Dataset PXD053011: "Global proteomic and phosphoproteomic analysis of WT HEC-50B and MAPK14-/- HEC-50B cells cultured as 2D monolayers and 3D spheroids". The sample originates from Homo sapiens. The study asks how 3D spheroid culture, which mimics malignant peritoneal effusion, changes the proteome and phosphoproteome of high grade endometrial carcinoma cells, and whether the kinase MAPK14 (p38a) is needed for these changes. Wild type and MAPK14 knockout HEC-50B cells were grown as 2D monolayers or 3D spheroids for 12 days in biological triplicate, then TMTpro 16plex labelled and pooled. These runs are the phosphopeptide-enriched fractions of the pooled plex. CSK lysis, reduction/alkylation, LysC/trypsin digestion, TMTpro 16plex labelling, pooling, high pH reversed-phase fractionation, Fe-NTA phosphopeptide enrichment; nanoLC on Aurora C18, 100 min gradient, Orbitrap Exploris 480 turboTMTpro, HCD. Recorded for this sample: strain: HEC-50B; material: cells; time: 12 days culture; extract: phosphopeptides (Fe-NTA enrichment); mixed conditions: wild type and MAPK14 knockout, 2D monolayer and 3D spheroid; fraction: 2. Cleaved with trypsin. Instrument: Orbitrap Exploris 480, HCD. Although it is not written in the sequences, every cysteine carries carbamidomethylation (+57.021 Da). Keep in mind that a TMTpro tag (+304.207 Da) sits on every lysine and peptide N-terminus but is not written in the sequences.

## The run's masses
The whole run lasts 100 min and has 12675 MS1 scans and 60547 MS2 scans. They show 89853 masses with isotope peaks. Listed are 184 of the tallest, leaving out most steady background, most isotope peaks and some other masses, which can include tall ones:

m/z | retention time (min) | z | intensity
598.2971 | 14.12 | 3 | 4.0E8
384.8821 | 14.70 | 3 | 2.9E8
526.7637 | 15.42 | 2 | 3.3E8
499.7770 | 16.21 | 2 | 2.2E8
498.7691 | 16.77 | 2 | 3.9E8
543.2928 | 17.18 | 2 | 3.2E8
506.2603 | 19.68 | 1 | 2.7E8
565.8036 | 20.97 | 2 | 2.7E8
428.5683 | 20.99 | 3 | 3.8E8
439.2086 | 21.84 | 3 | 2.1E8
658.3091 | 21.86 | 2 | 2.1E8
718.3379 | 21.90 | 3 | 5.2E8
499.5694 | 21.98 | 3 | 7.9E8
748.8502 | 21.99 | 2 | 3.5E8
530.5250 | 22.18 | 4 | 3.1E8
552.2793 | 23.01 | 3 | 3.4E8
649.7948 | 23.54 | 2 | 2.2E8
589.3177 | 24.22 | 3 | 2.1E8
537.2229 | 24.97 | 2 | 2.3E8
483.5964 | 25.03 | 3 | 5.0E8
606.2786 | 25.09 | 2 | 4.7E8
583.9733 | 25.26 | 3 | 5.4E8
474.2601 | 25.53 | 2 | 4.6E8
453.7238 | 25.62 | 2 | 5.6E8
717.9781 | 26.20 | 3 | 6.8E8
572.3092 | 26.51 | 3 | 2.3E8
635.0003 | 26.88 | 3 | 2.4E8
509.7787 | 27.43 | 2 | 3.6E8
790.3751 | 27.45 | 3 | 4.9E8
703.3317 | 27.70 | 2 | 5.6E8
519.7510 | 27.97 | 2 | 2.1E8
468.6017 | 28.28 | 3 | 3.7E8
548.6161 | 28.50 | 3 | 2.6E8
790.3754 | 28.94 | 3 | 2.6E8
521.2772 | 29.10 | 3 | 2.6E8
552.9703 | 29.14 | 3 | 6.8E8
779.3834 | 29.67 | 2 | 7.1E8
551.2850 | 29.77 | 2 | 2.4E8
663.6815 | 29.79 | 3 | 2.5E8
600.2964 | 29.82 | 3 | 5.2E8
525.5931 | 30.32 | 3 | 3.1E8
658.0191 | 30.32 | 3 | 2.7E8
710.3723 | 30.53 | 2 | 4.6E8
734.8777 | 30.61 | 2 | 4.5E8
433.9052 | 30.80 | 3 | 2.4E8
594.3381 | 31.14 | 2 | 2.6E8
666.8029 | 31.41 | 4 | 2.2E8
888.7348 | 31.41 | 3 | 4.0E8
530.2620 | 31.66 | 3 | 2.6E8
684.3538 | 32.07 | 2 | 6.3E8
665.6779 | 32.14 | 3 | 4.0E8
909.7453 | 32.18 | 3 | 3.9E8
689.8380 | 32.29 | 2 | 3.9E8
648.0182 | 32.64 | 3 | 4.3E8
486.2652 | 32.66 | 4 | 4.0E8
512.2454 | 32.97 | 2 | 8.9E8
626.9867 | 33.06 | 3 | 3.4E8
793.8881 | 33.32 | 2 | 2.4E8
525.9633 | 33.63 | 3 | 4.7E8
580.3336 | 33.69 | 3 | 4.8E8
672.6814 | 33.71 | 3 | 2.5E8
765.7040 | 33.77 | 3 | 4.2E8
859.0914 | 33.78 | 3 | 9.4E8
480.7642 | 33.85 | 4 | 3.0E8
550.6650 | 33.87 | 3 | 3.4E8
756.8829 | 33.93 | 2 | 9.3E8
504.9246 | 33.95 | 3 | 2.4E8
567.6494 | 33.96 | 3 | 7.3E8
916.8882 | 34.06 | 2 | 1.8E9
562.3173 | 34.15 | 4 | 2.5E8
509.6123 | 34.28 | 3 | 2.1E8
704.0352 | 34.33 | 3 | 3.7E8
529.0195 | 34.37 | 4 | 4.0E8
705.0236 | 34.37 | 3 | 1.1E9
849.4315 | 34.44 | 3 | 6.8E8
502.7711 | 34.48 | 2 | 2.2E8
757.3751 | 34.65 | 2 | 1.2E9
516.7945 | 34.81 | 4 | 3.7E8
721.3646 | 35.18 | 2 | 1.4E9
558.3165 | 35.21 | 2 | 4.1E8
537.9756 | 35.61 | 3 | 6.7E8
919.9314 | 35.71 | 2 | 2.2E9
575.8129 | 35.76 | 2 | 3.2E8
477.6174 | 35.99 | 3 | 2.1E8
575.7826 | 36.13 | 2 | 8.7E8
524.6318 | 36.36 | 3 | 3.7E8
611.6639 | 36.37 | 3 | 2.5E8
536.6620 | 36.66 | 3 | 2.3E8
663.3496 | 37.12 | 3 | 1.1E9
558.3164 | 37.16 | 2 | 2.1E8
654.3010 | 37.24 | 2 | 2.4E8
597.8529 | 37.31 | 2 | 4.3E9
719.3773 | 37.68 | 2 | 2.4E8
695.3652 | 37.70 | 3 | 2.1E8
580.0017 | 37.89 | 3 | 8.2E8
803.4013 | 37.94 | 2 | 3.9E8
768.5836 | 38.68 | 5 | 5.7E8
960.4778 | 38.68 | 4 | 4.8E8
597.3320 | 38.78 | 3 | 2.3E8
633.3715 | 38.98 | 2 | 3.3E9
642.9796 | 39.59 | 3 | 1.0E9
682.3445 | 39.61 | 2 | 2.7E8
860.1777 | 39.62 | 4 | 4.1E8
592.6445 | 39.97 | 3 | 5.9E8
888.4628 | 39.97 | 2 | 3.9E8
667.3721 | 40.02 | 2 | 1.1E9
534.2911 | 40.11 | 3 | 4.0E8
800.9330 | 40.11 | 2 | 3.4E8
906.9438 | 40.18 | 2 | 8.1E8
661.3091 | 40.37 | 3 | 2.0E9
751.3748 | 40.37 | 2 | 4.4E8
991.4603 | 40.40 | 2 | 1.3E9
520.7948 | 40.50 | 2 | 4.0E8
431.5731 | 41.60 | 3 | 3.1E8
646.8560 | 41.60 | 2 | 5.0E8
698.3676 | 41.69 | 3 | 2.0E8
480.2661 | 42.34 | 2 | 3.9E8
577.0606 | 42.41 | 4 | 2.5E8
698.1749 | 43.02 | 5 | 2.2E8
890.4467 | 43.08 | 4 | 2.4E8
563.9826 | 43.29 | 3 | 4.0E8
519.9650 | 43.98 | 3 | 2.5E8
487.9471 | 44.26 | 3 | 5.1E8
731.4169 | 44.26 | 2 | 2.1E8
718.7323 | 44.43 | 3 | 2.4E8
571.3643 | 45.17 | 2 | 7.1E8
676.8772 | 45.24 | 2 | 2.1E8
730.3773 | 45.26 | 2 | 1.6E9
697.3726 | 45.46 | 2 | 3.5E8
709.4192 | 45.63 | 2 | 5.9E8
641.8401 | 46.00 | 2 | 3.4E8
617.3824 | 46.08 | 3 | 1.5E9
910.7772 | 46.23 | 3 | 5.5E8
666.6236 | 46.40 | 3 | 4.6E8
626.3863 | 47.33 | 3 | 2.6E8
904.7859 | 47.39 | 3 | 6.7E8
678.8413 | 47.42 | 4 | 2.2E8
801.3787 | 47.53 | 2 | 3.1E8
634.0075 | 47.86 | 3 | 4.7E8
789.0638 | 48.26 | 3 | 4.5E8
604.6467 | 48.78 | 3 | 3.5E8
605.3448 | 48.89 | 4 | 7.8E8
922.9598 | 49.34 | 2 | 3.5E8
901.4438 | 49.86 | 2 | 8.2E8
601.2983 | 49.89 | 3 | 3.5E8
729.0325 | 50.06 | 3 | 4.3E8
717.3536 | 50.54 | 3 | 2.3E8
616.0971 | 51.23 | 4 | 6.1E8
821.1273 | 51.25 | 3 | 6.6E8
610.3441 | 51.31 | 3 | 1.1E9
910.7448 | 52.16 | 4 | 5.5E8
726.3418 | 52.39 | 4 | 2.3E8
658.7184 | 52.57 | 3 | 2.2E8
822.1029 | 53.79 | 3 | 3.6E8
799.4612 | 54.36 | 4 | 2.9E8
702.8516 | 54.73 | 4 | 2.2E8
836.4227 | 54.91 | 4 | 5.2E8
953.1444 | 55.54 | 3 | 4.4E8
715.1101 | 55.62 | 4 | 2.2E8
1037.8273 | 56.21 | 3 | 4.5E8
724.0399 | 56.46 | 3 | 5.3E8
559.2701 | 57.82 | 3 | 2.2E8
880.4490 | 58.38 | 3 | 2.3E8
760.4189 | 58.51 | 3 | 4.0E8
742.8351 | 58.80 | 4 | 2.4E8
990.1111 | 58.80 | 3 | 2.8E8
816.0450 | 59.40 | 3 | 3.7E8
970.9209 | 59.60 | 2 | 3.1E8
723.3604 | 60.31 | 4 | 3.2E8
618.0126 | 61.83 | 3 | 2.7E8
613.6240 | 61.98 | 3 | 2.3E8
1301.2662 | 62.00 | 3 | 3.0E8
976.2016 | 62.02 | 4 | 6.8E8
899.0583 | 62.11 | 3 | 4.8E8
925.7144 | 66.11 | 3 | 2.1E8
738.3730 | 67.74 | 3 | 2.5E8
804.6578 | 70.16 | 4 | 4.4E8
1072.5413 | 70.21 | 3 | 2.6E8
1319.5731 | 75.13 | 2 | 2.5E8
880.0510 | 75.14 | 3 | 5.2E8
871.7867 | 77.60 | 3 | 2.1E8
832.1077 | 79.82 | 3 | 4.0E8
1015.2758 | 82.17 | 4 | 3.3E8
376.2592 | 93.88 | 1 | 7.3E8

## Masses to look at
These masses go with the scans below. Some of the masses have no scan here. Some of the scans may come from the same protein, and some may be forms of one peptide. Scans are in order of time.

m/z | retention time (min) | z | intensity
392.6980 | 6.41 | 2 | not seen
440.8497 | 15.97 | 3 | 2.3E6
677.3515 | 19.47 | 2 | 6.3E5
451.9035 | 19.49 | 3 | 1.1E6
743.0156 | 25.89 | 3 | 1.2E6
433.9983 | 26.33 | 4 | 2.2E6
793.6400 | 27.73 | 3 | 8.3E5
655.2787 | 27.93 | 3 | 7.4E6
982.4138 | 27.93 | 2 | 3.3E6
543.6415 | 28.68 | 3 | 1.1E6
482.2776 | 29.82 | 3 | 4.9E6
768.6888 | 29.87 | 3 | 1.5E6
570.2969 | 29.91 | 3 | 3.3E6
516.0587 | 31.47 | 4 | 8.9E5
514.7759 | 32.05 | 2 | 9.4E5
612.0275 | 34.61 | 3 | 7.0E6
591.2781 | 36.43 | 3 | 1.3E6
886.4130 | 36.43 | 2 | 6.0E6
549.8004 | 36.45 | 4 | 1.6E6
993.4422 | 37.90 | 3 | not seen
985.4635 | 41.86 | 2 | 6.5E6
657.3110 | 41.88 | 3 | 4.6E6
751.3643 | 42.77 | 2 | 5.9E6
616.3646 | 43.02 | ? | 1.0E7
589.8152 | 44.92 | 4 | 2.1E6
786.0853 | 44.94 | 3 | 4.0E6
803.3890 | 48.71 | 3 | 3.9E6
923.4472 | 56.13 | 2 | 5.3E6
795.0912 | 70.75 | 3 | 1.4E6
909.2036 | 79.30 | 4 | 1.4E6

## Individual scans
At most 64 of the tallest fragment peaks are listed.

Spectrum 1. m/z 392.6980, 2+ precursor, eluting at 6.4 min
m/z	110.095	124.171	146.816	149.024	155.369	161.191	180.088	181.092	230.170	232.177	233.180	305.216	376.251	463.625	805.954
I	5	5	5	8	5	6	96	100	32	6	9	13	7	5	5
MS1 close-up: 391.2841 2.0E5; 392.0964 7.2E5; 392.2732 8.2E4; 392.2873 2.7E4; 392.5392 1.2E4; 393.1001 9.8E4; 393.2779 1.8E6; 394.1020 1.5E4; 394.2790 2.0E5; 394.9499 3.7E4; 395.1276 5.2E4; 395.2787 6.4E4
Fragment assignments: none
Candidate: no confident match

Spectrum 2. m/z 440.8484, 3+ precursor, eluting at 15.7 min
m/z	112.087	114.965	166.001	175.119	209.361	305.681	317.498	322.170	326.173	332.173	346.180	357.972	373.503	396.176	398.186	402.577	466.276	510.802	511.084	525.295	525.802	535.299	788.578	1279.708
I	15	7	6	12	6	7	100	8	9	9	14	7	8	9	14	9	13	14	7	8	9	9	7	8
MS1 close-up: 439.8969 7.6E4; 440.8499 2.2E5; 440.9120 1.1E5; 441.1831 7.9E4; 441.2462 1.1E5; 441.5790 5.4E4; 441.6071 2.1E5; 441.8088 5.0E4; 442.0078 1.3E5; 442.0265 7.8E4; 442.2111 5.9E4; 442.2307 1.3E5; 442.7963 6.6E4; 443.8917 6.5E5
Fragment assignments: none
Candidate: unidentified

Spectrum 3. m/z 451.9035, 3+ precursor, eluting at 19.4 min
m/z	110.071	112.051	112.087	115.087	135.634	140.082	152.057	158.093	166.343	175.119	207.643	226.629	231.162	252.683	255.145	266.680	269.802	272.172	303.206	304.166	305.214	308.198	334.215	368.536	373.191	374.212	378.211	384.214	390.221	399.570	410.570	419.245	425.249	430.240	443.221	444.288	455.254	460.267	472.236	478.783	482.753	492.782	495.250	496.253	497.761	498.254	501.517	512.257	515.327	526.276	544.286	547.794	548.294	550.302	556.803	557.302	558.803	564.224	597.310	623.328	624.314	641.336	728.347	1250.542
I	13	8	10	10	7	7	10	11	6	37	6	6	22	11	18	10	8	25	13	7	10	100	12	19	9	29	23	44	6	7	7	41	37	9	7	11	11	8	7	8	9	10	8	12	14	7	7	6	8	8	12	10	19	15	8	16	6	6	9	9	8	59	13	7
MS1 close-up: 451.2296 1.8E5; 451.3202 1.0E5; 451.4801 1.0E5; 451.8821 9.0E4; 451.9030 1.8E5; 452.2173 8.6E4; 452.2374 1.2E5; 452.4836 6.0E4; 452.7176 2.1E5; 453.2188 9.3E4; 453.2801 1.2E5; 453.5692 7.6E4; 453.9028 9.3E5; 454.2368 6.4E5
Fragment assignments: 175.12 = y1 +R, 272.17 = y2 +P, 430.24 = y4 +GT, 544.29 = y5 +N, 641.34 = y6 +P, 231.16 = b1^2 +R, 266.68 = b2^2 +A, 158.09 = y1-NH3, 255.15 = y2-NH3, 526.28 = y5-H2O, 623.33 = y6-H2O, 624.31 = y6-NH3, 515.33 = b2-NH3, 308.20 = b3-H3PO4^2, 492.78 = b7-H3PO4^2, 419.25 = precursor-H3PO4^3, 112.09 = imm(R-NH3), 305.21 = intact tag
Candidate: RAT(+79.97)PNGTPR
Assignment confidence: very strong
Other contenders: none in contention
Source protein: Ras-related GTP-binding protein D (RRAGD, Q9NQL2)

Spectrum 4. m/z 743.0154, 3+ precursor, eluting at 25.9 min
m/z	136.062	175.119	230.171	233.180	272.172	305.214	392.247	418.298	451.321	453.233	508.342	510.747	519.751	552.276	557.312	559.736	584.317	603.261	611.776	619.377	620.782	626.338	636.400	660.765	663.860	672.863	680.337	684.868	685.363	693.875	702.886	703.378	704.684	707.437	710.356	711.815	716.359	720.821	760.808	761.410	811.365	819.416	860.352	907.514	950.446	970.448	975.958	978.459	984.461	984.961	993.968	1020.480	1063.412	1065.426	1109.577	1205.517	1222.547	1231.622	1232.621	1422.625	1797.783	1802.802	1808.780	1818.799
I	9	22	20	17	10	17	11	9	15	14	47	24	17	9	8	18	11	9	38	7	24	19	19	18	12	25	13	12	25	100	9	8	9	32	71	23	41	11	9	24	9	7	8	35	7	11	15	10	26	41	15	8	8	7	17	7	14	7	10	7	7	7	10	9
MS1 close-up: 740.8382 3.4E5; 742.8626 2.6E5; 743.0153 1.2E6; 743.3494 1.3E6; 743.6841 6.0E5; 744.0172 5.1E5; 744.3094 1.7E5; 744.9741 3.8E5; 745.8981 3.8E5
Fragment assignments: 451.32 = y1 +K, 508.34 = y2 +G, 636.40 = y3 +Q, 707.44 = y4 +A, 907.51 = y6 +AE, 1109.58 = y8 +SD, 392.25 = b1 +S, 552.28 = b2 +C, 680.34 = b3 +Q, 559.74 = b6^2 +RS(+79.97)D, 660.77 = b8^2 +SD, 760.81 = b10^2 +AE, 860.35 = b12^2 +AQ, 619.38 = y3-NH3, 819.42 = b4-NH3, 453.23 = b5-H3PO4^2, 1020.48 = b6-H3PO4, 510.75 = b6-H3PO4^2, 1222.55 = b8-H3PO4, 611.78 = b8-H3PO4^2, 1422.63 = b10-H3PO4, 711.82 = b10-H3PO4^2, 811.37 = b12-H3PO4^2, 710.36 = precursor-H3PO4^3, 305.21 = intact tag
Candidate: SCQRS(+79.97)DSDAEAQGK
Assignment confidence: very strong
Other contenders: none in contention
Source protein: 5'-AMP-activated protein kinase catalytic subunit alpha-1 (PRKAA1, Q13131)

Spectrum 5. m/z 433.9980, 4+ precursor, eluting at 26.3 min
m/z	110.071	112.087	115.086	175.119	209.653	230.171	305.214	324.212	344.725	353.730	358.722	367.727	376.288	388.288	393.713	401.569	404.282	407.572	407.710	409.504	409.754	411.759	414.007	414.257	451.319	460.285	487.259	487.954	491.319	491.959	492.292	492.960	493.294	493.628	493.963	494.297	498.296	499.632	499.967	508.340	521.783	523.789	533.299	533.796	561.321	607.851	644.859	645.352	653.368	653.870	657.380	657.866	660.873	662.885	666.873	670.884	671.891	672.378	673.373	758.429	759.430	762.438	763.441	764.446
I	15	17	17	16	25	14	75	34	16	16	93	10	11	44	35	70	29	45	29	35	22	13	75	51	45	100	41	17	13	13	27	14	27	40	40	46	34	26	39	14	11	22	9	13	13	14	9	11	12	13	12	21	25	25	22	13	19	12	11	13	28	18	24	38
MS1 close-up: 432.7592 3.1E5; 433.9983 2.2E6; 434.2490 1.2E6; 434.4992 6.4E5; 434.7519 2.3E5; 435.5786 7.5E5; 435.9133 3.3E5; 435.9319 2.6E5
Fragment assignments: 451.32 = y1 +K, 411.76 = y5^2, 460.29 = y6^2 +P, 404.28 = b1 +V, 491.32 = b2 +S, 324.21 = b3^2 +R, 407.71 = b4^2 +S(+79.97), 358.72 = b4-H3PO4^2, 376.29 = a1, 409.50 = precursor-H3PO4^4, 112.09 = imm(R-NH3), 305.21 = intact tag, 409.75 = precursor-H3PO4^4 isotope
Candidate: VSRS(+79.97)PGASRK
Assignment confidence: moderate
Other contenders: none in contention
Source protein: Splicing factor, suppressor of white-apricot homolog (SFSWAP, Q12872), if the peptide is right

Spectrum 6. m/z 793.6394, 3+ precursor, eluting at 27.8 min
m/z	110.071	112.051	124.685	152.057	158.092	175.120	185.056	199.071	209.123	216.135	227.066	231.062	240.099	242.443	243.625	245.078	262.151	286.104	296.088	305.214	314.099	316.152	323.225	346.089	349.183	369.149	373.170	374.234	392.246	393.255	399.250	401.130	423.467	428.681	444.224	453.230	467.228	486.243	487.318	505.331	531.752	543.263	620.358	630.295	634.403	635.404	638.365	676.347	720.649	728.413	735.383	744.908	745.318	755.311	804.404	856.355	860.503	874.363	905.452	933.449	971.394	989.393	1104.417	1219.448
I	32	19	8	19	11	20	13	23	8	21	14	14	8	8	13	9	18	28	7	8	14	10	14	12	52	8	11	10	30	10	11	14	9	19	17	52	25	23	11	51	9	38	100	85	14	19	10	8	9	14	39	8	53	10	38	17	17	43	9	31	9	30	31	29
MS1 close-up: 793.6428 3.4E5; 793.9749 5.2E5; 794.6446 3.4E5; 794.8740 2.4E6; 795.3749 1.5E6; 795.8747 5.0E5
Fragment assignments: 175.12 = y1 +R, 262.15 = y2 +S, 349.18 = y3 +S, 486.24 = y4 +H, 243.63 = y4^2, 543.26 = y5 +G, 630.30 = y6 +S, 745.32 = y7 +D, 373.17 = y7^2, 874.36 = y8 +E, 989.39 = y9 +D, 1104.42 = y10 +D, 1219.45 = y11 +D, 392.25 = b1 +S, 505.33 = b2 +L, 620.36 = b3 +D, 735.38 = b4 +D, 158.09 = y1-NH3, 856.36 = y8-H2O, 428.68 = y8-H2O^2, 971.39 = y9-H2O, 487.32 = b2-H2O, 804.40 = b5-H3PO4, 933.45 = b6-H3PO4, 227.07 = int ED-H2O, 231.06 = int DD, 245.08 = int ED, 346.09 = int DDD, 369.15 = int SGHS, 110.07 = imm(H), 305.21 = intact tag
Candidate: SLDDS(+79.97)EEDDDEDSGHSSR
Assignment confidence: very strong
Other contenders: none in contention
Source protein: Polycystin-2 (PKD2, Q13563)

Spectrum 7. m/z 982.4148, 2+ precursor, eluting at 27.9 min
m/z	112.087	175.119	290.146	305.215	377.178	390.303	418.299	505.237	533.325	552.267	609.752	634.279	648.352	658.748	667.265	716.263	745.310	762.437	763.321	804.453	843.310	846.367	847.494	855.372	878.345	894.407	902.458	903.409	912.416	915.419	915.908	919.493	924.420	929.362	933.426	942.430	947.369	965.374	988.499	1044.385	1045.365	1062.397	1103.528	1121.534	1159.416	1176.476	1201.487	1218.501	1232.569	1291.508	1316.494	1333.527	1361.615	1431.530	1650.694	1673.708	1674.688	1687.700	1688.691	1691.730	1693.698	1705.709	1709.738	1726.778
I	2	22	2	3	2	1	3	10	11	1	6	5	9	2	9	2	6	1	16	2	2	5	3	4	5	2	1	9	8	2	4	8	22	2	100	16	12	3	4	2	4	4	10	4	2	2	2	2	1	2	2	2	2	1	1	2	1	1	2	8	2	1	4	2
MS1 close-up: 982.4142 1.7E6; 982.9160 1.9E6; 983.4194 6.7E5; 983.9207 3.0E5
Fragment assignments: 175.12 = y1 +R, 290.15 = y2 +D, 377.18 = y3 +S, 505.24 = y5 +GA, 634.28 = y6 +E, 763.32 = y7 +E, 878.35 = y8 +D, 658.75 = y11^2 +RDS(+79.97), 716.26 = y12^2 +D, 418.30 = b1 +I, 533.33 = b2 +D, 648.35 = b3 +D, 804.45 = b4 +R, 1674.69 = b12, 745.31 = y7-H2O, 947.37 = y9-H3PO4, 1062.40 = y10-H3PO4, 1218.50 = y11-H3PO4, 609.75 = y11-H3PO4^2, 1333.53 = y12-H3PO4, 667.27 = y12-H3PO4^2, 902.46 = b5-NH3, 988.50 = b6-H3PO4, 1103.53 = b7-H3PO4, 552.27 = b7-H3PO4^2, 1232.57 = b8-H3PO4, 1361.62 = b9-H3PO4, 1691.73 = b13-H3PO4, 846.37 = b13-H3PO4^2, 390.30 = a1, 933.43 = precursor-H3PO4^2, 112.09 = imm(R-NH3), 305.22 = intact tag
Candidate: IDDRDS(+79.97)DEEGASDR
Assignment confidence: very strong
Other contenders: none in contention
Source protein: ATP-dependent RNA helicase DDX54 (DDX54, Q8TDD1)

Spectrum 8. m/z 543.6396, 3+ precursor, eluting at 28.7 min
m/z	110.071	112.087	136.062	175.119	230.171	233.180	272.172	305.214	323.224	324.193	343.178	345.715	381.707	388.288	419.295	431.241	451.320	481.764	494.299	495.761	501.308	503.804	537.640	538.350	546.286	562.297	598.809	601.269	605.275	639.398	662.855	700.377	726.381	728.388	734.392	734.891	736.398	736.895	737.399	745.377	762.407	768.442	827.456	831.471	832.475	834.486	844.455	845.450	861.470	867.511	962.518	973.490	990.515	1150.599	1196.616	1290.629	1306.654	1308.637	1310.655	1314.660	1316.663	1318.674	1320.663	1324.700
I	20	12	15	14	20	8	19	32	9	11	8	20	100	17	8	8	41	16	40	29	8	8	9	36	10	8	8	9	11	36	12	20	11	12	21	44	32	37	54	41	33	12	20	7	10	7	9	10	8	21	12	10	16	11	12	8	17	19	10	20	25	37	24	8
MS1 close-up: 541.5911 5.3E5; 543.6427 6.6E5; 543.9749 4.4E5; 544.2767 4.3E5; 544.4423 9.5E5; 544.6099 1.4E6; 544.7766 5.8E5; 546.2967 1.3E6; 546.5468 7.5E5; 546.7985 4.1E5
Fragment assignments: 451.32 = y1 +K, 538.35 = y2 +S, 639.40 = y3 +T, 768.44 = y4 +E, 867.51 = y5 +V, 324.19 = b3^2 +RGE, 762.41 = b4 +D, 381.71 = b4^2, 861.47 = b5 +V, 431.24 = b5^2, 990.52 = b6 +E, 495.76 = b6^2, 546.29 = b7^2 +T, 1150.60 = y8-H2O, 501.31 = b2-NH3, 745.38 = b4-NH3, 844.46 = b5-NH3, 973.49 = b6-NH3, 962.52 = a6, 537.64 = precursor-H2O^3, 112.09 = imm(R-NH3), 305.21 = intact tag
Candidate: RGEDVETSK
Assignment confidence: very strong
Other contenders: none in contention
Source protein: Endothelial differentiation-related factor 1 (EDF1, O60869)

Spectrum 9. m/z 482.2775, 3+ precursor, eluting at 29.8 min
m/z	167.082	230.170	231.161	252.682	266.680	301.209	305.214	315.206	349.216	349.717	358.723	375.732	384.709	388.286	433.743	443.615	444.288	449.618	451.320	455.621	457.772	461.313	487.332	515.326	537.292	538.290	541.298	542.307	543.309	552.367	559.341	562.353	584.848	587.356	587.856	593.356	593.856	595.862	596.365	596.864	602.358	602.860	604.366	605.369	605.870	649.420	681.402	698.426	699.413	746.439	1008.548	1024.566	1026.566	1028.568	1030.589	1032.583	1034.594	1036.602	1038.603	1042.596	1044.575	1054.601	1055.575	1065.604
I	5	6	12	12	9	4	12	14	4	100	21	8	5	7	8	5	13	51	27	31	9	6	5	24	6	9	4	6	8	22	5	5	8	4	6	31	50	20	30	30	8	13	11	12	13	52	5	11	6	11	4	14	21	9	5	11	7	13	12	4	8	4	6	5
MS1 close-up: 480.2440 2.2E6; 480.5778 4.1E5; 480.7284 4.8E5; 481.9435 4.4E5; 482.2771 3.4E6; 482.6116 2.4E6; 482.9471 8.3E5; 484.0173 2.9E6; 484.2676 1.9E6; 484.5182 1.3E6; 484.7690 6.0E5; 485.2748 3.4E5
Fragment assignments: 451.32 = y1 +K, 552.37 = y2 +T, 649.42 = y3 +P, 461.31 = b1 +R, 231.16 = b1^2, 266.68 = b2^2 +A, 315.21 = b3^2 +P, 515.33 = b2-NH3, 698.43 = b4-H3PO4, 349.72 = b4-H3PO4^2, 449.62 = precursor-H3PO4^3, 305.21 = intact tag
Candidate: RAPS(+79.97)PTK
Assignment confidence: very strong
Other contenders: none in contention
Source protein: RNA-binding protein with serine-rich domain 1 (RNPS1, Q15287) (or a close relative)

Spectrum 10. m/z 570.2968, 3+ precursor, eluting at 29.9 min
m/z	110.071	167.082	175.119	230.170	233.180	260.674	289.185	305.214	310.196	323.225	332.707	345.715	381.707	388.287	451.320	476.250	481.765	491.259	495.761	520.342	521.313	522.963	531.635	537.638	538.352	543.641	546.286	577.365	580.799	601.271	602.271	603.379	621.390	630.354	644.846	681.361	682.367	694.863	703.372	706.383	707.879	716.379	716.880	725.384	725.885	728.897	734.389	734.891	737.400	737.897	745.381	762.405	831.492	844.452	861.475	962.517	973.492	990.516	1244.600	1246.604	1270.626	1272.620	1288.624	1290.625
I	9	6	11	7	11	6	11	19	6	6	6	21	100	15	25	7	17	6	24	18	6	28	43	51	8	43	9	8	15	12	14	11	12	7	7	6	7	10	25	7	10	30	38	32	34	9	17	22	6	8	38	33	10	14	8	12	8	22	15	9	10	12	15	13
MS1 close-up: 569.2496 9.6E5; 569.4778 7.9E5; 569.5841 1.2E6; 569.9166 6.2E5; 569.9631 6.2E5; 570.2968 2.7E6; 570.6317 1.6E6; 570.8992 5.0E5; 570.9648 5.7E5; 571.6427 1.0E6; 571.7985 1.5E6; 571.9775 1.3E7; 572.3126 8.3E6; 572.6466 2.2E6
Compared with scan 8, this peptide measures about 79.97 Da heavier. Shared peaks include that scan's b4, b4^2, b5, b6, b6^2, b7^2 and y1.
Fragment assignments: 451.32 = y1 +K, 762.41 = b4, 381.71 = b4^2, 861.48 = b5 +V, 990.52 = b6 +E, 495.76 = b6^2, 546.29 = b7^2 +T, 520.34 = y2-H3PO4, 260.67 = y2-H3PO4^2, 621.39 = y3-H3PO4, 630.35 = b3-NH3, 745.38 = b4-NH3, 844.45 = b5-NH3, 973.49 = b6-NH3, 580.80 = b8-H3PO4^2, 962.52 = a6, 537.64 = precursor-H3PO4^3, 305.21 = intact tag
Candidate: RGEDVETS(+79.97)K
Assignment confidence: strong
Other contenders: none in contention
Source protein: Endothelial differentiation-related factor 1 (EDF1, O60869)

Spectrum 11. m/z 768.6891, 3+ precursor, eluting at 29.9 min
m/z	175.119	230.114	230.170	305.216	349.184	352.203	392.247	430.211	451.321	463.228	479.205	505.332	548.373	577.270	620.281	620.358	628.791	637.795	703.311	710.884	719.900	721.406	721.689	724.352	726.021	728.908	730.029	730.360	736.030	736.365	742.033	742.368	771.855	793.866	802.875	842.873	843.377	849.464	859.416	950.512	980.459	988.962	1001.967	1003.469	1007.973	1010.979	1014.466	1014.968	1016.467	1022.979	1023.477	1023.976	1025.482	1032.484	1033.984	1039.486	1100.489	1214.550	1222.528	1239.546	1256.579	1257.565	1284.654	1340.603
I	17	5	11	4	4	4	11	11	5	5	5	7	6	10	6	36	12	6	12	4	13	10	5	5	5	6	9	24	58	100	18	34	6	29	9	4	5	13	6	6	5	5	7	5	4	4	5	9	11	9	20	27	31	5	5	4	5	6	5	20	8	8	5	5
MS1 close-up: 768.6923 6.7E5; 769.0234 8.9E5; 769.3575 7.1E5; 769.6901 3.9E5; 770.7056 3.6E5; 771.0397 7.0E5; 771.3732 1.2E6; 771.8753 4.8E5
Fragment assignments: 175.12 = y1 +R, 349.18 = y3 +SS, 463.23 = y4 +N, 577.27 = y5 +N, 392.25 = b1 +S, 505.33 = b2 +I, 620.36 = b3 +D, 721.41 = b4 +T, 849.46 = b5 +Q, 950.51 = b6 +T, 703.31 = y7-H3PO4, 859.42 = y8-H3PO4, 430.21 = y8-H3PO4^2, 1256.58 = y13-H3PO4, 628.79 = y13-H3PO4^2, 793.87 = y16-H3PO4^2, 736.03 = precursor-H3PO4^3, 305.22 = intact tag, 736.37 = precursor-H3PO4^3 isotope
Candidate: SIDTQTPGGADRGS(+79.97)NNSSR
Assignment confidence: very strong
Other contenders: none in contention
Source protein: Protein FAM117B (FAM117B, Q6P1L5)

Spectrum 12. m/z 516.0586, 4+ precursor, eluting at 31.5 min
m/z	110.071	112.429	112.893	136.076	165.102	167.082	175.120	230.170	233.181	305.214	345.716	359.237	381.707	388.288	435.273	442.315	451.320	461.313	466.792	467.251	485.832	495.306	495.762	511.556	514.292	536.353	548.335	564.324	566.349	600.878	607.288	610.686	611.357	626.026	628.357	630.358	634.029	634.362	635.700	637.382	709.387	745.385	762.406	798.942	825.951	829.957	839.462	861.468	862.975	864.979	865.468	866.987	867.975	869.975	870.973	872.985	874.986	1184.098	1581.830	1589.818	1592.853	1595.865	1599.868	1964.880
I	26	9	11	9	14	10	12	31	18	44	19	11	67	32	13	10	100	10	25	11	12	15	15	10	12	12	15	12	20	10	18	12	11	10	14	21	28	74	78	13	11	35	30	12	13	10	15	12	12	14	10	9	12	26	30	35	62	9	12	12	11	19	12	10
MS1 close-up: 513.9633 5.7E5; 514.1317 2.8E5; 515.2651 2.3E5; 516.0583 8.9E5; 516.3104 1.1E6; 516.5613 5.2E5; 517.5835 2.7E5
Against scan 8, the neutral mass is about 432.31 Da heavier. Recurring here: that scan's b4, b4^2, b5, b6^2 and y1.
Fragment assignments: 451.32 = y1 +K, 442.32 = y2^2 +K, 485.83 = y3^2 +S, 536.35 = y4^2 +T, 600.88 = y5^2 +E, 461.31 = b1 +R, 762.41 = b4 +GED, 381.71 = b4^2, 861.47 = b5 +V, 495.76 = b6^2 +E, 630.36 = b3-NH3, 745.39 = b4-NH3, 511.56 = precursor-H2O^4, 305.21 = intact tag
Candidate: RGEDVETSKK
Assignment confidence: very strong
Other contenders: none in contention
Source protein: Endothelial differentiation-related factor 1 (EDF1, O60869)

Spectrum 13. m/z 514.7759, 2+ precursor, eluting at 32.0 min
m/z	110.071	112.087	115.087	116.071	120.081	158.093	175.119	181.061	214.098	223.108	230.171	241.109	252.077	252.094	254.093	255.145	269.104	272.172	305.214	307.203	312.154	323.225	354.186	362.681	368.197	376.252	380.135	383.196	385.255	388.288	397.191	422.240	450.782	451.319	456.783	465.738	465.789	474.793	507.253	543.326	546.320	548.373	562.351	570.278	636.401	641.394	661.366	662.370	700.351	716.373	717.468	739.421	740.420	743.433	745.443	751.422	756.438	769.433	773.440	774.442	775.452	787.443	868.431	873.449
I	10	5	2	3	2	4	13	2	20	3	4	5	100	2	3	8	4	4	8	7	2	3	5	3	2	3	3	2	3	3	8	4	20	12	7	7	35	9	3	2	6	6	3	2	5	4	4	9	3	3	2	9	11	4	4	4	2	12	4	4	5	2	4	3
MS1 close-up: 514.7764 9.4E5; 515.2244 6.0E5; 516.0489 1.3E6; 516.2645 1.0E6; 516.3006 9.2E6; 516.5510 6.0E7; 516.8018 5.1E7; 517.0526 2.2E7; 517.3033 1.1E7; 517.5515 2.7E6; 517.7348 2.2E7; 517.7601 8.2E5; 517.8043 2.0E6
Fragment assignments: none
Candidate: not identified

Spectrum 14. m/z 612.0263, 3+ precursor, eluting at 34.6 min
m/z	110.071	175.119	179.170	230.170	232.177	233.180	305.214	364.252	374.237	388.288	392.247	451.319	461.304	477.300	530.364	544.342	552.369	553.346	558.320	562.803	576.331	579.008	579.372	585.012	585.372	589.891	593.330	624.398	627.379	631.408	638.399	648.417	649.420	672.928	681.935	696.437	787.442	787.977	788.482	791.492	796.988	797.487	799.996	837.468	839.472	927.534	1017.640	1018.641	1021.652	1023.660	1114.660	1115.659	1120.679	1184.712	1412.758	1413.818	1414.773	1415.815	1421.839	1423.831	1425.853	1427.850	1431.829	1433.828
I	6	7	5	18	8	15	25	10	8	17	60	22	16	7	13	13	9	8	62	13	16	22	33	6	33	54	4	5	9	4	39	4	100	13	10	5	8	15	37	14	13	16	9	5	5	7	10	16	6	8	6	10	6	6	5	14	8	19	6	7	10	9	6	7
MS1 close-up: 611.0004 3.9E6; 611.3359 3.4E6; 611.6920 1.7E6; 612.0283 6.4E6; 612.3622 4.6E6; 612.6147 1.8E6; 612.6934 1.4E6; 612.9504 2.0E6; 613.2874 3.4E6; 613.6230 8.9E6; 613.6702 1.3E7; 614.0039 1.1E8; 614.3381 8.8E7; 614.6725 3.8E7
Fragment assignments: 451.32 = y1 +K, 552.37 = y2 +T, 649.42 = y3 +P, 589.89 = y5^2 +PK, 392.25 = b1 +S, 593.33 = b5^2, 631.41 = y3-H2O, 624.40 = y6-H3PO4^2, 672.93 = y7-H3PO4^2, 558.32 = b3-H3PO4, 544.34 = b5-H3PO4^2, 364.25 = a1, 461.30 = a2, 579.37 = precursor-H3PO4^3, 530.36 = int PK, 305.21 = intact tag
Candidate: SPS(+79.97)PKPTK
Assignment confidence: very strong
Other contenders: none in contention
Source protein: RNA-binding protein with serine-rich domain 1 (RNPS1, Q15287)

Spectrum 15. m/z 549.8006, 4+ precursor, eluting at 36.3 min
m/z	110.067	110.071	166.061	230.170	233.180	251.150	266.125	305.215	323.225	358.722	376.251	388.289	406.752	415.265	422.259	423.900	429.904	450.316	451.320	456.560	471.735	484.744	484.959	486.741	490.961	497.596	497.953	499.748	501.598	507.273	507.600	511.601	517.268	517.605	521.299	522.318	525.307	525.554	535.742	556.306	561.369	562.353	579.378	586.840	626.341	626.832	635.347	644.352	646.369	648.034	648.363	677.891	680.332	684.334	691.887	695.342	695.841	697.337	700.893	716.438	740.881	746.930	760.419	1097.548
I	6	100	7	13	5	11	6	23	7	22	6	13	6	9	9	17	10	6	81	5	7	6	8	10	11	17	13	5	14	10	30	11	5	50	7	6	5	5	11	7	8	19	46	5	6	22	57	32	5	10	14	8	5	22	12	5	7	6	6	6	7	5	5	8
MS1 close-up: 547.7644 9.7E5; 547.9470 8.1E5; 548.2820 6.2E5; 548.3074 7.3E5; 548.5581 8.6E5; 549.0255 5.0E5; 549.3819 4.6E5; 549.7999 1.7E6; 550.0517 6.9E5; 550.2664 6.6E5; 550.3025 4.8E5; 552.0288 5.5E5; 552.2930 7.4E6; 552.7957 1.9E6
Fragment assignments: 451.32 = y1 +K, 579.38 = y2 +Q, 716.44 = y3 +H, 358.72 = y3^2, 415.27 = y4^2 +L, 422.26 = b4^2, 684.33 = b8^2, 456.56 = b8^3, 740.88 = b9^2 +L, 561.37 = y2-H2O, 406.75 = y4-NH3^2, 635.35 = b8-H3PO4^2, 691.89 = b9-H3PO4^2, 760.42 = b10-H3PO4^2, 525.31 = precursor-H3PO4^4, 251.15 = int LH, 266.13 = int HQ, 110.07 = imm(H), 305.22 = intact tag, 525.55 = precursor-H3PO4^4 isotope
Candidate: ERPRS(+79.97)LEDLHQK
Assignment confidence: very strong
Other contenders: none in contention
Source protein: Unconventional myosin-IXa (MYO9A, B2RTY4)

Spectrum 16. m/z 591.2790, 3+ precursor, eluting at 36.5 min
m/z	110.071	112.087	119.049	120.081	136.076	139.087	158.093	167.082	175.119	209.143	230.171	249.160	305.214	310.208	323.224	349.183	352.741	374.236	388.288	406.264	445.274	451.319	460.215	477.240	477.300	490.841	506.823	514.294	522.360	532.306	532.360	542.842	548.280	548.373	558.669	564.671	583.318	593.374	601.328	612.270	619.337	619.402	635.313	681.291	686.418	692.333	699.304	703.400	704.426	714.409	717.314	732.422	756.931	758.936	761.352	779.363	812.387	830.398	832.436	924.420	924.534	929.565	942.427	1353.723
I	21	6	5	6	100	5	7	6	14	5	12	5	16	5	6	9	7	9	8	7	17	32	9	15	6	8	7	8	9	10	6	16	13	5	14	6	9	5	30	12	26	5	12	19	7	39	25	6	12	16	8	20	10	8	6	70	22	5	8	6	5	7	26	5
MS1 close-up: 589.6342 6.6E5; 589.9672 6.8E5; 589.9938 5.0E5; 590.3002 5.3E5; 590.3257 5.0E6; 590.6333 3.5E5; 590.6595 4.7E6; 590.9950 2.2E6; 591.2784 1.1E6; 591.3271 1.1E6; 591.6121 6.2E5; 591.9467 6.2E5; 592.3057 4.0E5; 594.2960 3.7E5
Fragment assignments: 175.12 = y1 +R, 349.18 = y3 +SS, 477.24 = y4 +Q, 548.28 = y5 +A, 635.31 = y6 +S, 692.33 = y7 +G, 779.36 = y8 +S, 942.43 = y9 +Y, 717.31 = b4, 830.40 = b5 +L, 158.09 = y1-NH3, 460.22 = y4-NH3, 761.35 = y8-H2O, 924.42 = y9-H2O, 445.27 = b2-H3PO4, 532.31 = b3-H3PO4, 612.27 = b3-H2O, 619.34 = b4-H3PO4, 699.30 = b4-H2O, 732.42 = b5-H3PO4, 812.39 = b5-H2O, 112.09 = imm(R-NH3), 136.08 = imm(Y), 305.21 = intact tag
Candidate: S(+79.97)ASSLYSGSAQSSR
Assignment confidence: very strong
Other contenders: none in contention
Source protein: BAR/IMD domain-containing adapter protein 2-like 2 (BAIAP2L2, Q6UXY1)

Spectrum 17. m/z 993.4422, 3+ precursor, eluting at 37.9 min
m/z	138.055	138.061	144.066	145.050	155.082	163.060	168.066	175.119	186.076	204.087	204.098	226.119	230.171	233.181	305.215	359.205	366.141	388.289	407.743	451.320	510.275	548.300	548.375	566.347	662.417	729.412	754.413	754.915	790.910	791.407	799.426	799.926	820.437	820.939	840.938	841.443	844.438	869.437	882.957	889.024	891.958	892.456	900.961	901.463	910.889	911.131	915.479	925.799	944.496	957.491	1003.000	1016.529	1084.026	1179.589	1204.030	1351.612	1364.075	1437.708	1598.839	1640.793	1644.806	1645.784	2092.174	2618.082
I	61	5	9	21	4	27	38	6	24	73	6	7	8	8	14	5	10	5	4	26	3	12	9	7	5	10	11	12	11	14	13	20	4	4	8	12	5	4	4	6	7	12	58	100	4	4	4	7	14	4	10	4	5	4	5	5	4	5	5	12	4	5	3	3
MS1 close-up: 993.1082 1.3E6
Fragment assignments: 451.32 = y1 +K, 566.35 = y2 +D, 729.41 = y3 +Y, 844.44 = y4 +D, 915.48 = y5 +A, 1016.53 = y6 +T, 1179.59 = y7 +Y, 754.41 = b4, 869.44 = b5 +D, 841.44 = a5, 138.06 = HexNAc fragment, 144.07 = HexNAc fragment, 168.07 = HexNAc-2H2O, 186.08 = HexNAc-H2O, 204.09 = HexNAc, 366.14 = HexHexNAc, 799.43 = Y0^2, 900.96 = Y1^2, 305.22 = intact tag, 799.93 = Y0^2 isotope, 901.46 = Y1^2 isotope
Candidate: N(+1378.48)YTADYDK at M+2
Assignment confidence: strong
Other contenders: none in contention
Source protein: Erlin-1 (ERLIN1, O75477) (or a close relative)

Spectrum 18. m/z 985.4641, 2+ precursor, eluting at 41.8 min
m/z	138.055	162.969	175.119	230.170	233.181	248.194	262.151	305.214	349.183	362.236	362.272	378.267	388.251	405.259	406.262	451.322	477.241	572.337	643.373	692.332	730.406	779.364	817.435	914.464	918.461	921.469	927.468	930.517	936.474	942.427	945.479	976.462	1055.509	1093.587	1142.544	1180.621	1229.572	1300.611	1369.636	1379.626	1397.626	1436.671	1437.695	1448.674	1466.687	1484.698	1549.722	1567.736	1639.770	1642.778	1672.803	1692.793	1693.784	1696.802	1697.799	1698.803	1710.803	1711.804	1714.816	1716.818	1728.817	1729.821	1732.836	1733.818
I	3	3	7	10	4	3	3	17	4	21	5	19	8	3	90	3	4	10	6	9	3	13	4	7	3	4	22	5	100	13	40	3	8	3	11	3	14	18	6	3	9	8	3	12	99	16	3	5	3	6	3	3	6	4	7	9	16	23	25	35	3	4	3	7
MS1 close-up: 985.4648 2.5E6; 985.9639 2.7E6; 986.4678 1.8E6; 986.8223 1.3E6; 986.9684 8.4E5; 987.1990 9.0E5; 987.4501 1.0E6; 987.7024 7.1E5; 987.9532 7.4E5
Compared with scan 16, this peptide measures about 198.10 Da heavier. Shared peaks include scan 16's y1, y3, y4, y7, y8 and y9.
Fragment assignments: 175.12 = y1 +R, 262.15 = y2 +S, 349.18 = y3 +S, 477.24 = y4 +Q, 692.33 = y7 +GSA, 779.36 = y8 +S, 942.43 = y9 +Y, 1055.51 = y10 +L, 1142.54 = y11 +S, 1229.57 = y12 +S, 1300.61 = y13 +A, 406.26 = b1 +T, 1369.64 = y14-H3PO4, 1466.69 = y15-H3PO4, 572.34 = b3-H3PO4, 643.37 = b4-H3PO4, 730.41 = b5-H3PO4, 817.44 = b6-H3PO4, 930.52 = b7-H3PO4, 1093.59 = b8-H3PO4, 1180.62 = b9-H3PO4, 378.27 = a1, 936.47 = precursor-H3PO4^2, 976.46 = precursor-H2O^2, 305.21 = intact tag
Candidate: TPS(+79.97)ASSLYSGSAQSSR
Assignment confidence: strong
Other contenders: none in contention
Source protein: BAR/IMD domain-containing adapter protein 2-like 2 (BAIAP2L2, Q6UXY1)

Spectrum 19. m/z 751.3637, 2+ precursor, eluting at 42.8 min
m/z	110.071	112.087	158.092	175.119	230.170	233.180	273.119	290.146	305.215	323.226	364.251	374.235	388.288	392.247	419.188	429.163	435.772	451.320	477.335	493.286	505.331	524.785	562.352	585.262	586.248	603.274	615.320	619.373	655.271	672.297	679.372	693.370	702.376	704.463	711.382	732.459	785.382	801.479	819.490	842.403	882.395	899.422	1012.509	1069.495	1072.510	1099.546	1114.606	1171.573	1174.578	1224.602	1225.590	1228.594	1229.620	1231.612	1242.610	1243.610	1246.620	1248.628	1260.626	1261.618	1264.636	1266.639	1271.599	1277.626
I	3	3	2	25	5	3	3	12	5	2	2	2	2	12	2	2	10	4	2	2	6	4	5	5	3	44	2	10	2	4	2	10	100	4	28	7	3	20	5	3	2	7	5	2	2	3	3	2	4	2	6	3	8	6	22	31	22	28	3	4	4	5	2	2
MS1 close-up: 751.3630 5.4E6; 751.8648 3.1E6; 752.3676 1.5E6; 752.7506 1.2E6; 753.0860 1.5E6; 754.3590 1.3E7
Fragment assignments: 175.12 = y1 +R, 290.15 = y2 +D, 419.19 = y3 +E, 603.27 = y5 +PS, 392.25 = b1 +S, 505.33 = b2 +L, 562.35 = b3 +G, 619.37 = b4 +G, 732.46 = b5 +I, 158.09 = y1-NH3, 273.12 = y2-NH3, 585.26 = y5-H2O, 586.25 = y5-NH3, 672.30 = y6-H3PO4, 785.38 = y7-H3PO4, 842.40 = y8-H3PO4, 899.42 = y9-H3PO4, 1012.51 = y10-H3PO4, 801.48 = b6-H3PO4, 1114.61 = b9-H3PO4, 364.25 = a1, 477.34 = a2, 704.46 = a5, 702.38 = precursor-H3PO4^2, 429.16 = int PSED, 112.09 = imm(R-NH3), 305.22 = intact tag
Candidate: SLGGIS(+79.97)PSEDR
Assignment confidence: very strong
Other contenders: none in contention
Source protein: Unconventional myosin-IXa (MYO9A, B2RTY4)

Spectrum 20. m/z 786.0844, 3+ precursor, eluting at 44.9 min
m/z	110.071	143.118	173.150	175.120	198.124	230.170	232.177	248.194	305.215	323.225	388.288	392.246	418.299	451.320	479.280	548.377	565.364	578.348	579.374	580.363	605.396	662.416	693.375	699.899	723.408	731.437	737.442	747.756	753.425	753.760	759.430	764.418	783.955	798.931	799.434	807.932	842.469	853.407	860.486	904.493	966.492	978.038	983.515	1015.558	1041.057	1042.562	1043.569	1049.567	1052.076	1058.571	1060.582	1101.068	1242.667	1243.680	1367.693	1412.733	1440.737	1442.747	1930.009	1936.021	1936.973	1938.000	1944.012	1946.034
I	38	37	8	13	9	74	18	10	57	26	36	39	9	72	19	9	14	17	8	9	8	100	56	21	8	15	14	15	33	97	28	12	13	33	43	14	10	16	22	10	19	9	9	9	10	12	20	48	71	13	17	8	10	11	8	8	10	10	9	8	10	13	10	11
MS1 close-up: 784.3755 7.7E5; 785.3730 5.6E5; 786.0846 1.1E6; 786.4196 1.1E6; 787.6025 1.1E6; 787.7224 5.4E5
Fragment assignments: 451.32 = y1 +K, 565.36 = y2 +N, 662.42 = y3 +P, 392.25 = b1 +S, 479.28 = b2 +S, 578.35 = b3 +V, 693.38 = b4 +D, 853.41 = b5 +C, 966.49 = b6 +L, 699.90 = b7^2 +K, 764.42 = b8^2 +E, 731.44 = y4-H3PO4, 860.49 = y5-H3PO4, 798.93 = b9-H3PO4^2, 753.43 = precursor-H3PO4^3, 305.22 = intact tag, 799.43 = b9-H3PO4^2 isotope
Candidate: SSVDCLKES(+79.97)PNK
Assignment confidence: very strong
Other contenders: none in contention
Source protein: Unconventional myosin-IXa (MYO9A, B2RTY4)

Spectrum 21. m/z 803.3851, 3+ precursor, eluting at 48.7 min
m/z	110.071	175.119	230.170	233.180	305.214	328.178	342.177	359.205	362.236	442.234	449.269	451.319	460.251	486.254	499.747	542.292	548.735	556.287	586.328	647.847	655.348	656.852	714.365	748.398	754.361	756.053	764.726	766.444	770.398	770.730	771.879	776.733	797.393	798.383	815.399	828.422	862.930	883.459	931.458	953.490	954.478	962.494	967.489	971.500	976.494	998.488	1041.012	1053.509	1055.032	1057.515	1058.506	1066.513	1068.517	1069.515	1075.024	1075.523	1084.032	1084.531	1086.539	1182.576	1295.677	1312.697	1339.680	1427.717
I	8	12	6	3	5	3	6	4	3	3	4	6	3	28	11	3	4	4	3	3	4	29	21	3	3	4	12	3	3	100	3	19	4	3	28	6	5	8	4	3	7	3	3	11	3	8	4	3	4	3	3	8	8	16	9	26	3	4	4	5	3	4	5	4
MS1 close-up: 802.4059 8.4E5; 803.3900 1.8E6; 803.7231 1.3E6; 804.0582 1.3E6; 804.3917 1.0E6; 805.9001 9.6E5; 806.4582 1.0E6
Fragment assignments: 175.12 = y1 +R, 359.21 = y3 +PS, 460.25 = y4 +T, 815.40 = y8, 971.50 = y9 +R, 486.25 = y9^2, 1312.70 = y12 +LLD, 656.85 = y12^2, 1427.72 = y13 +D, 714.37 = y13^2, 771.88 = y14^2 +D, 828.42 = y15^2 +L, 362.24 = b1 +G, 449.27 = b2 +S, 586.33 = b3 +H, 548.74 = b7^2, 342.18 = y3-NH3, 953.49 = y9-H2O, 954.48 = y9-NH3, 1068.52 = y10-H2O, 1182.58 = y11-NH3, 1295.68 = y12-NH3, 647.85 = y12-H2O^2, 862.93 = y16-H3PO4^2, 655.35 = b4-H3PO4, 328.18 = b4-H3PO4^2, 883.46 = b6-H3PO4, 998.49 = b7-H3PO4, 499.75 = b7-H3PO4^2, 556.29 = b8-H3PO4^2, 1339.68 = b10-H3PO4, 748.40 = b11-H3PO4^2, 976.49 = b16-H3PO4^2, 770.73 = precursor-H3PO4^3, 110.07 = imm(H), 305.21 = intact tag
Candidate: GSHS(+79.97)LDDLLDRPGNSTPSR
Assignment confidence: strong
Other contenders: none in contention
Source protein: a variant or close relative of BAR/IMD domain-containing adapter protein 2-like 2 (BAIAP2L2, Q6UXY1)

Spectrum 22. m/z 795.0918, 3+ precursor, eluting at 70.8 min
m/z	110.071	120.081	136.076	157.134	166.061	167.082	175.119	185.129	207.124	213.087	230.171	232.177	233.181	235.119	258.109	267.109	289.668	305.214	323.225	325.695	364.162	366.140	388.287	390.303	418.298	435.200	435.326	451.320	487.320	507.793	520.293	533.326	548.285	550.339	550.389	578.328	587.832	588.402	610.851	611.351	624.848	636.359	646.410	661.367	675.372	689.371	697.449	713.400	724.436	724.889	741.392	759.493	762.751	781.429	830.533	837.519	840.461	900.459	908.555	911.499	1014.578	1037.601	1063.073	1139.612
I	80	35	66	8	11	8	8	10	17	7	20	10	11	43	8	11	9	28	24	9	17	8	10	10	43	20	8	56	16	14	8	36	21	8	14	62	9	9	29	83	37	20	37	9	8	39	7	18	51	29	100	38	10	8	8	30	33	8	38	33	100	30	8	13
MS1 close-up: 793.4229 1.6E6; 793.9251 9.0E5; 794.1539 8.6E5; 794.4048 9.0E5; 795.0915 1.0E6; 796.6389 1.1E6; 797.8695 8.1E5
Fragment assignments: 451.32 = y1 +K, 611.35 = y2 +C, 724.44 = y3 +I, 837.52 = y4 +L, 908.56 = y5 +A, 1037.60 = y6 +E, 587.83 = y7^2 +H, 636.36 = y8^2 +P, 418.30 = b1 +I, 533.33 = b2 +D, 646.41 = b3 +L, 759.49 = b4 +L, 830.53 = b5 +A, 1014.58 = b7-H3PO4, 624.85 = b9-H3PO4^2, 689.37 = b10-H3PO4^2, 724.89 = b11-H3PO4^2, 781.43 = b12-H3PO4^2, 390.30 = a1, 157.13 = int LA-CO, 185.13 = int LA, 207.12 = int PH-CO, 213.09 = int DP, 235.12 = int PH, 267.11 = int HE, 364.16 = int PHE, 435.20 = int PHEA, 548.29 = int PHEAL, 661.37 = int PHEALI, 110.07 = imm(H), 305.21 = intact tag
Candidate: IDLLAS(+79.97)DPHEALICK
Assignment confidence: very strong
Other contenders: none in contention
Source protein: Breast cancer type 1 susceptibility protein (BRCA1, P38398)

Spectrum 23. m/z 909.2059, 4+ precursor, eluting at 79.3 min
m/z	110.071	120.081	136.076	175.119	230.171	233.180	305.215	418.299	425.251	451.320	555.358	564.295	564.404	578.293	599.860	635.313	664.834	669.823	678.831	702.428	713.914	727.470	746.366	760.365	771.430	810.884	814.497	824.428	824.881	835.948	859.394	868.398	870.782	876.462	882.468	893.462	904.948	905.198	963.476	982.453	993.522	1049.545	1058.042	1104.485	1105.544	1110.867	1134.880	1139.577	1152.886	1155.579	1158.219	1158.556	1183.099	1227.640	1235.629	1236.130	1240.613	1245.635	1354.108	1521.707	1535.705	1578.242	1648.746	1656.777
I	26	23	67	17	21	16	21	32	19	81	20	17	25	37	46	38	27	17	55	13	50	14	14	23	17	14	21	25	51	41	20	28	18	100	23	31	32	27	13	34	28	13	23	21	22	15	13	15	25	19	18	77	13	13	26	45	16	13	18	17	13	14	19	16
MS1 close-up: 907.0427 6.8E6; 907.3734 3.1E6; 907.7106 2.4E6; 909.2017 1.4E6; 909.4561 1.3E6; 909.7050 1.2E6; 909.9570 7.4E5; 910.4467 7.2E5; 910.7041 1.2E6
Fragment assignments: 451.32 = y1 +K, 564.40 = y2 +I, 727.47 = y3 +Y, 814.50 = y4 +S, 599.86 = y7^2 +RDL, 713.91 = y9^2 +LD, 771.43 = y10^2 +D, 835.95 = y11^2 +E, 893.46 = y12^2 +D, 993.52 = y14^2 +SL, 1058.04 = y15^2 +E, 1139.58 = y16^2 +Y, 1183.10 = y17^2 +S, 1155.58 = b6, 578.29 = b6^2, 635.31 = b7^2 +N, 678.83 = b8^2 +S, 760.37 = b9^2 +Y, 1648.75 = b10 +E, 824.88 = b10^2, 868.40 = b11^2 +S, 982.45 = b13^2 +LD, 1104.49 = b15^2 +ED, 1354.11 = b19^2, 1535.71 = b22^2 +LSY, 1521.71 = y22-H2O^2, 1578.24 = y23-H2O^2, 669.82 = b8-H2O^2, 859.39 = b11-H2O^2, 904.95 = precursor-NH3^4, 136.08 = imm(Y), 305.22 = intact tag, 905.20 = precursor-NH3^4 isotope
Candidate: RIECYENSYESLDEDLDRDLSYIK
Assignment confidence: very strong
Other contenders: none in contention
Source protein: 6-phosphofructo-2-kinase/fructose-2,6-bisphosphatase 4 (PFKFB4, Q16877)

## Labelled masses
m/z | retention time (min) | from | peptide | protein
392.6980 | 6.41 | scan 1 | unlabelled | -
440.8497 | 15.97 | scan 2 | unlabelled | -
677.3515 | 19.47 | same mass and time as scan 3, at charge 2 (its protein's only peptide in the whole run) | RAT(+79.97)PNGTPR | RRAGD (rests on one peptide)
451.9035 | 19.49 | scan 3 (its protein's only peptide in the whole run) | RAT(+79.97)PNGTPR | RRAGD (rests on one peptide)
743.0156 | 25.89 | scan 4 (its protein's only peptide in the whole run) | SCQRS(+79.97)DSDAEAQGK | PRKAA1 (rests on one peptide)
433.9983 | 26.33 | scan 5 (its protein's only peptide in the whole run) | VSRS(+79.97)PGASRK (uncertain) | SFSWAP, if the peptide is right (rests on one peptide)
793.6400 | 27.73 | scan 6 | SLDDS(+79.97)EEDDDEDSGHSSR | PKD2
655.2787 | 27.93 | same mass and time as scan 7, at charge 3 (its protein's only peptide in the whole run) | IDDRDS(+79.97)DEEGASDR | DDX54 (rests on one peptide)
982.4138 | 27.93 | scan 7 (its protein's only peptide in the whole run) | IDDRDS(+79.97)DEEGASDR | DDX54 (rests on one peptide)
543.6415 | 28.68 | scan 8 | RGEDVETSK | EDF1
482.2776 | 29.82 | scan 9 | RAPS(+79.97)PTK | RNPS1 (or a close relative)
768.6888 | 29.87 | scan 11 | SIDTQTPGGADRGS(+79.97)NNSSR | FAM117B
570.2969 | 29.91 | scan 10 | RGEDVETS(+79.97)K | EDF1
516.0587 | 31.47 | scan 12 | RGEDVETSKK | EDF1
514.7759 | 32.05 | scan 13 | unlabelled | -
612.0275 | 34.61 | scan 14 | SPS(+79.97)PKPTK | RNPS1
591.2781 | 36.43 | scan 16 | S(+79.97)ASSLYSGSAQSSR | BAIAP2L2
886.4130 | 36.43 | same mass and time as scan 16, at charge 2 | S(+79.97)ASSLYSGSAQSSR | BAIAP2L2
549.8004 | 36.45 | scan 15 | ERPRS(+79.97)LEDLHQK | MYO9A
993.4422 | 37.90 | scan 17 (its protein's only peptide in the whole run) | N(+1378.48)YTADYDK at M+2 | ERLIN1 (or a close relative) (rests on one peptide)
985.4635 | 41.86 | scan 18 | TPS(+79.97)ASSLYSGSAQSSR | BAIAP2L2
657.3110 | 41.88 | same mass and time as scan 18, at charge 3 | TPS(+79.97)ASSLYSGSAQSSR | BAIAP2L2
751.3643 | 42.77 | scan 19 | SLGGIS(+79.97)PSEDR | MYO9A
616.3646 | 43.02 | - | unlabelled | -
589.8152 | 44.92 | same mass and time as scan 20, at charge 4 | SSVDCLKES(+79.97)PNK | MYO9A
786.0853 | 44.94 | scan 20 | SSVDCLKES(+79.97)PNK | MYO9A
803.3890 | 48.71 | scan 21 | GSHS(+79.97)LDDLLDRPGNSTPSR | a variant or close relative of BAIAP2L2
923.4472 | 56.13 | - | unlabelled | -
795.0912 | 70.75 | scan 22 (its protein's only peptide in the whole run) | IDLLAS(+79.97)DPHEALICK | BRCA1 (rests on one peptide)
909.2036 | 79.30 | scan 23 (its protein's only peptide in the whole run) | RIECYENSYESLDEDLDRDLSYIK | PFKFB4 (rests on one peptide)

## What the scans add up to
- Scans 8, 10 and 12: 2 peptides of Endothelial differentiation-related factor 1 (EDF1, O60869). These scans cover residues 34-43 of its 148 residues.
- Scans 9 and 14: 2 peptides of RNA-binding protein with serine-rich domain 1 (RNPS1, Q15287). These scans cover residues 24-30 and 155-162 of its 305 residues. 1 of the peptides could also come from a close relative.
- Scans 15, 19 and 20: 3 peptides of Unconventional myosin-IXa (MYO9A, B2RTY4). These scans cover residues 1222-1233, 1254-1265 and 1294-1304 of its 2548 residues.
- Scans 16, 18 and 21: 3 peptides of BAR/IMD domain-containing adapter protein 2-like 2 (BAIAP2L2, Q6UXY1) or of its close relatives.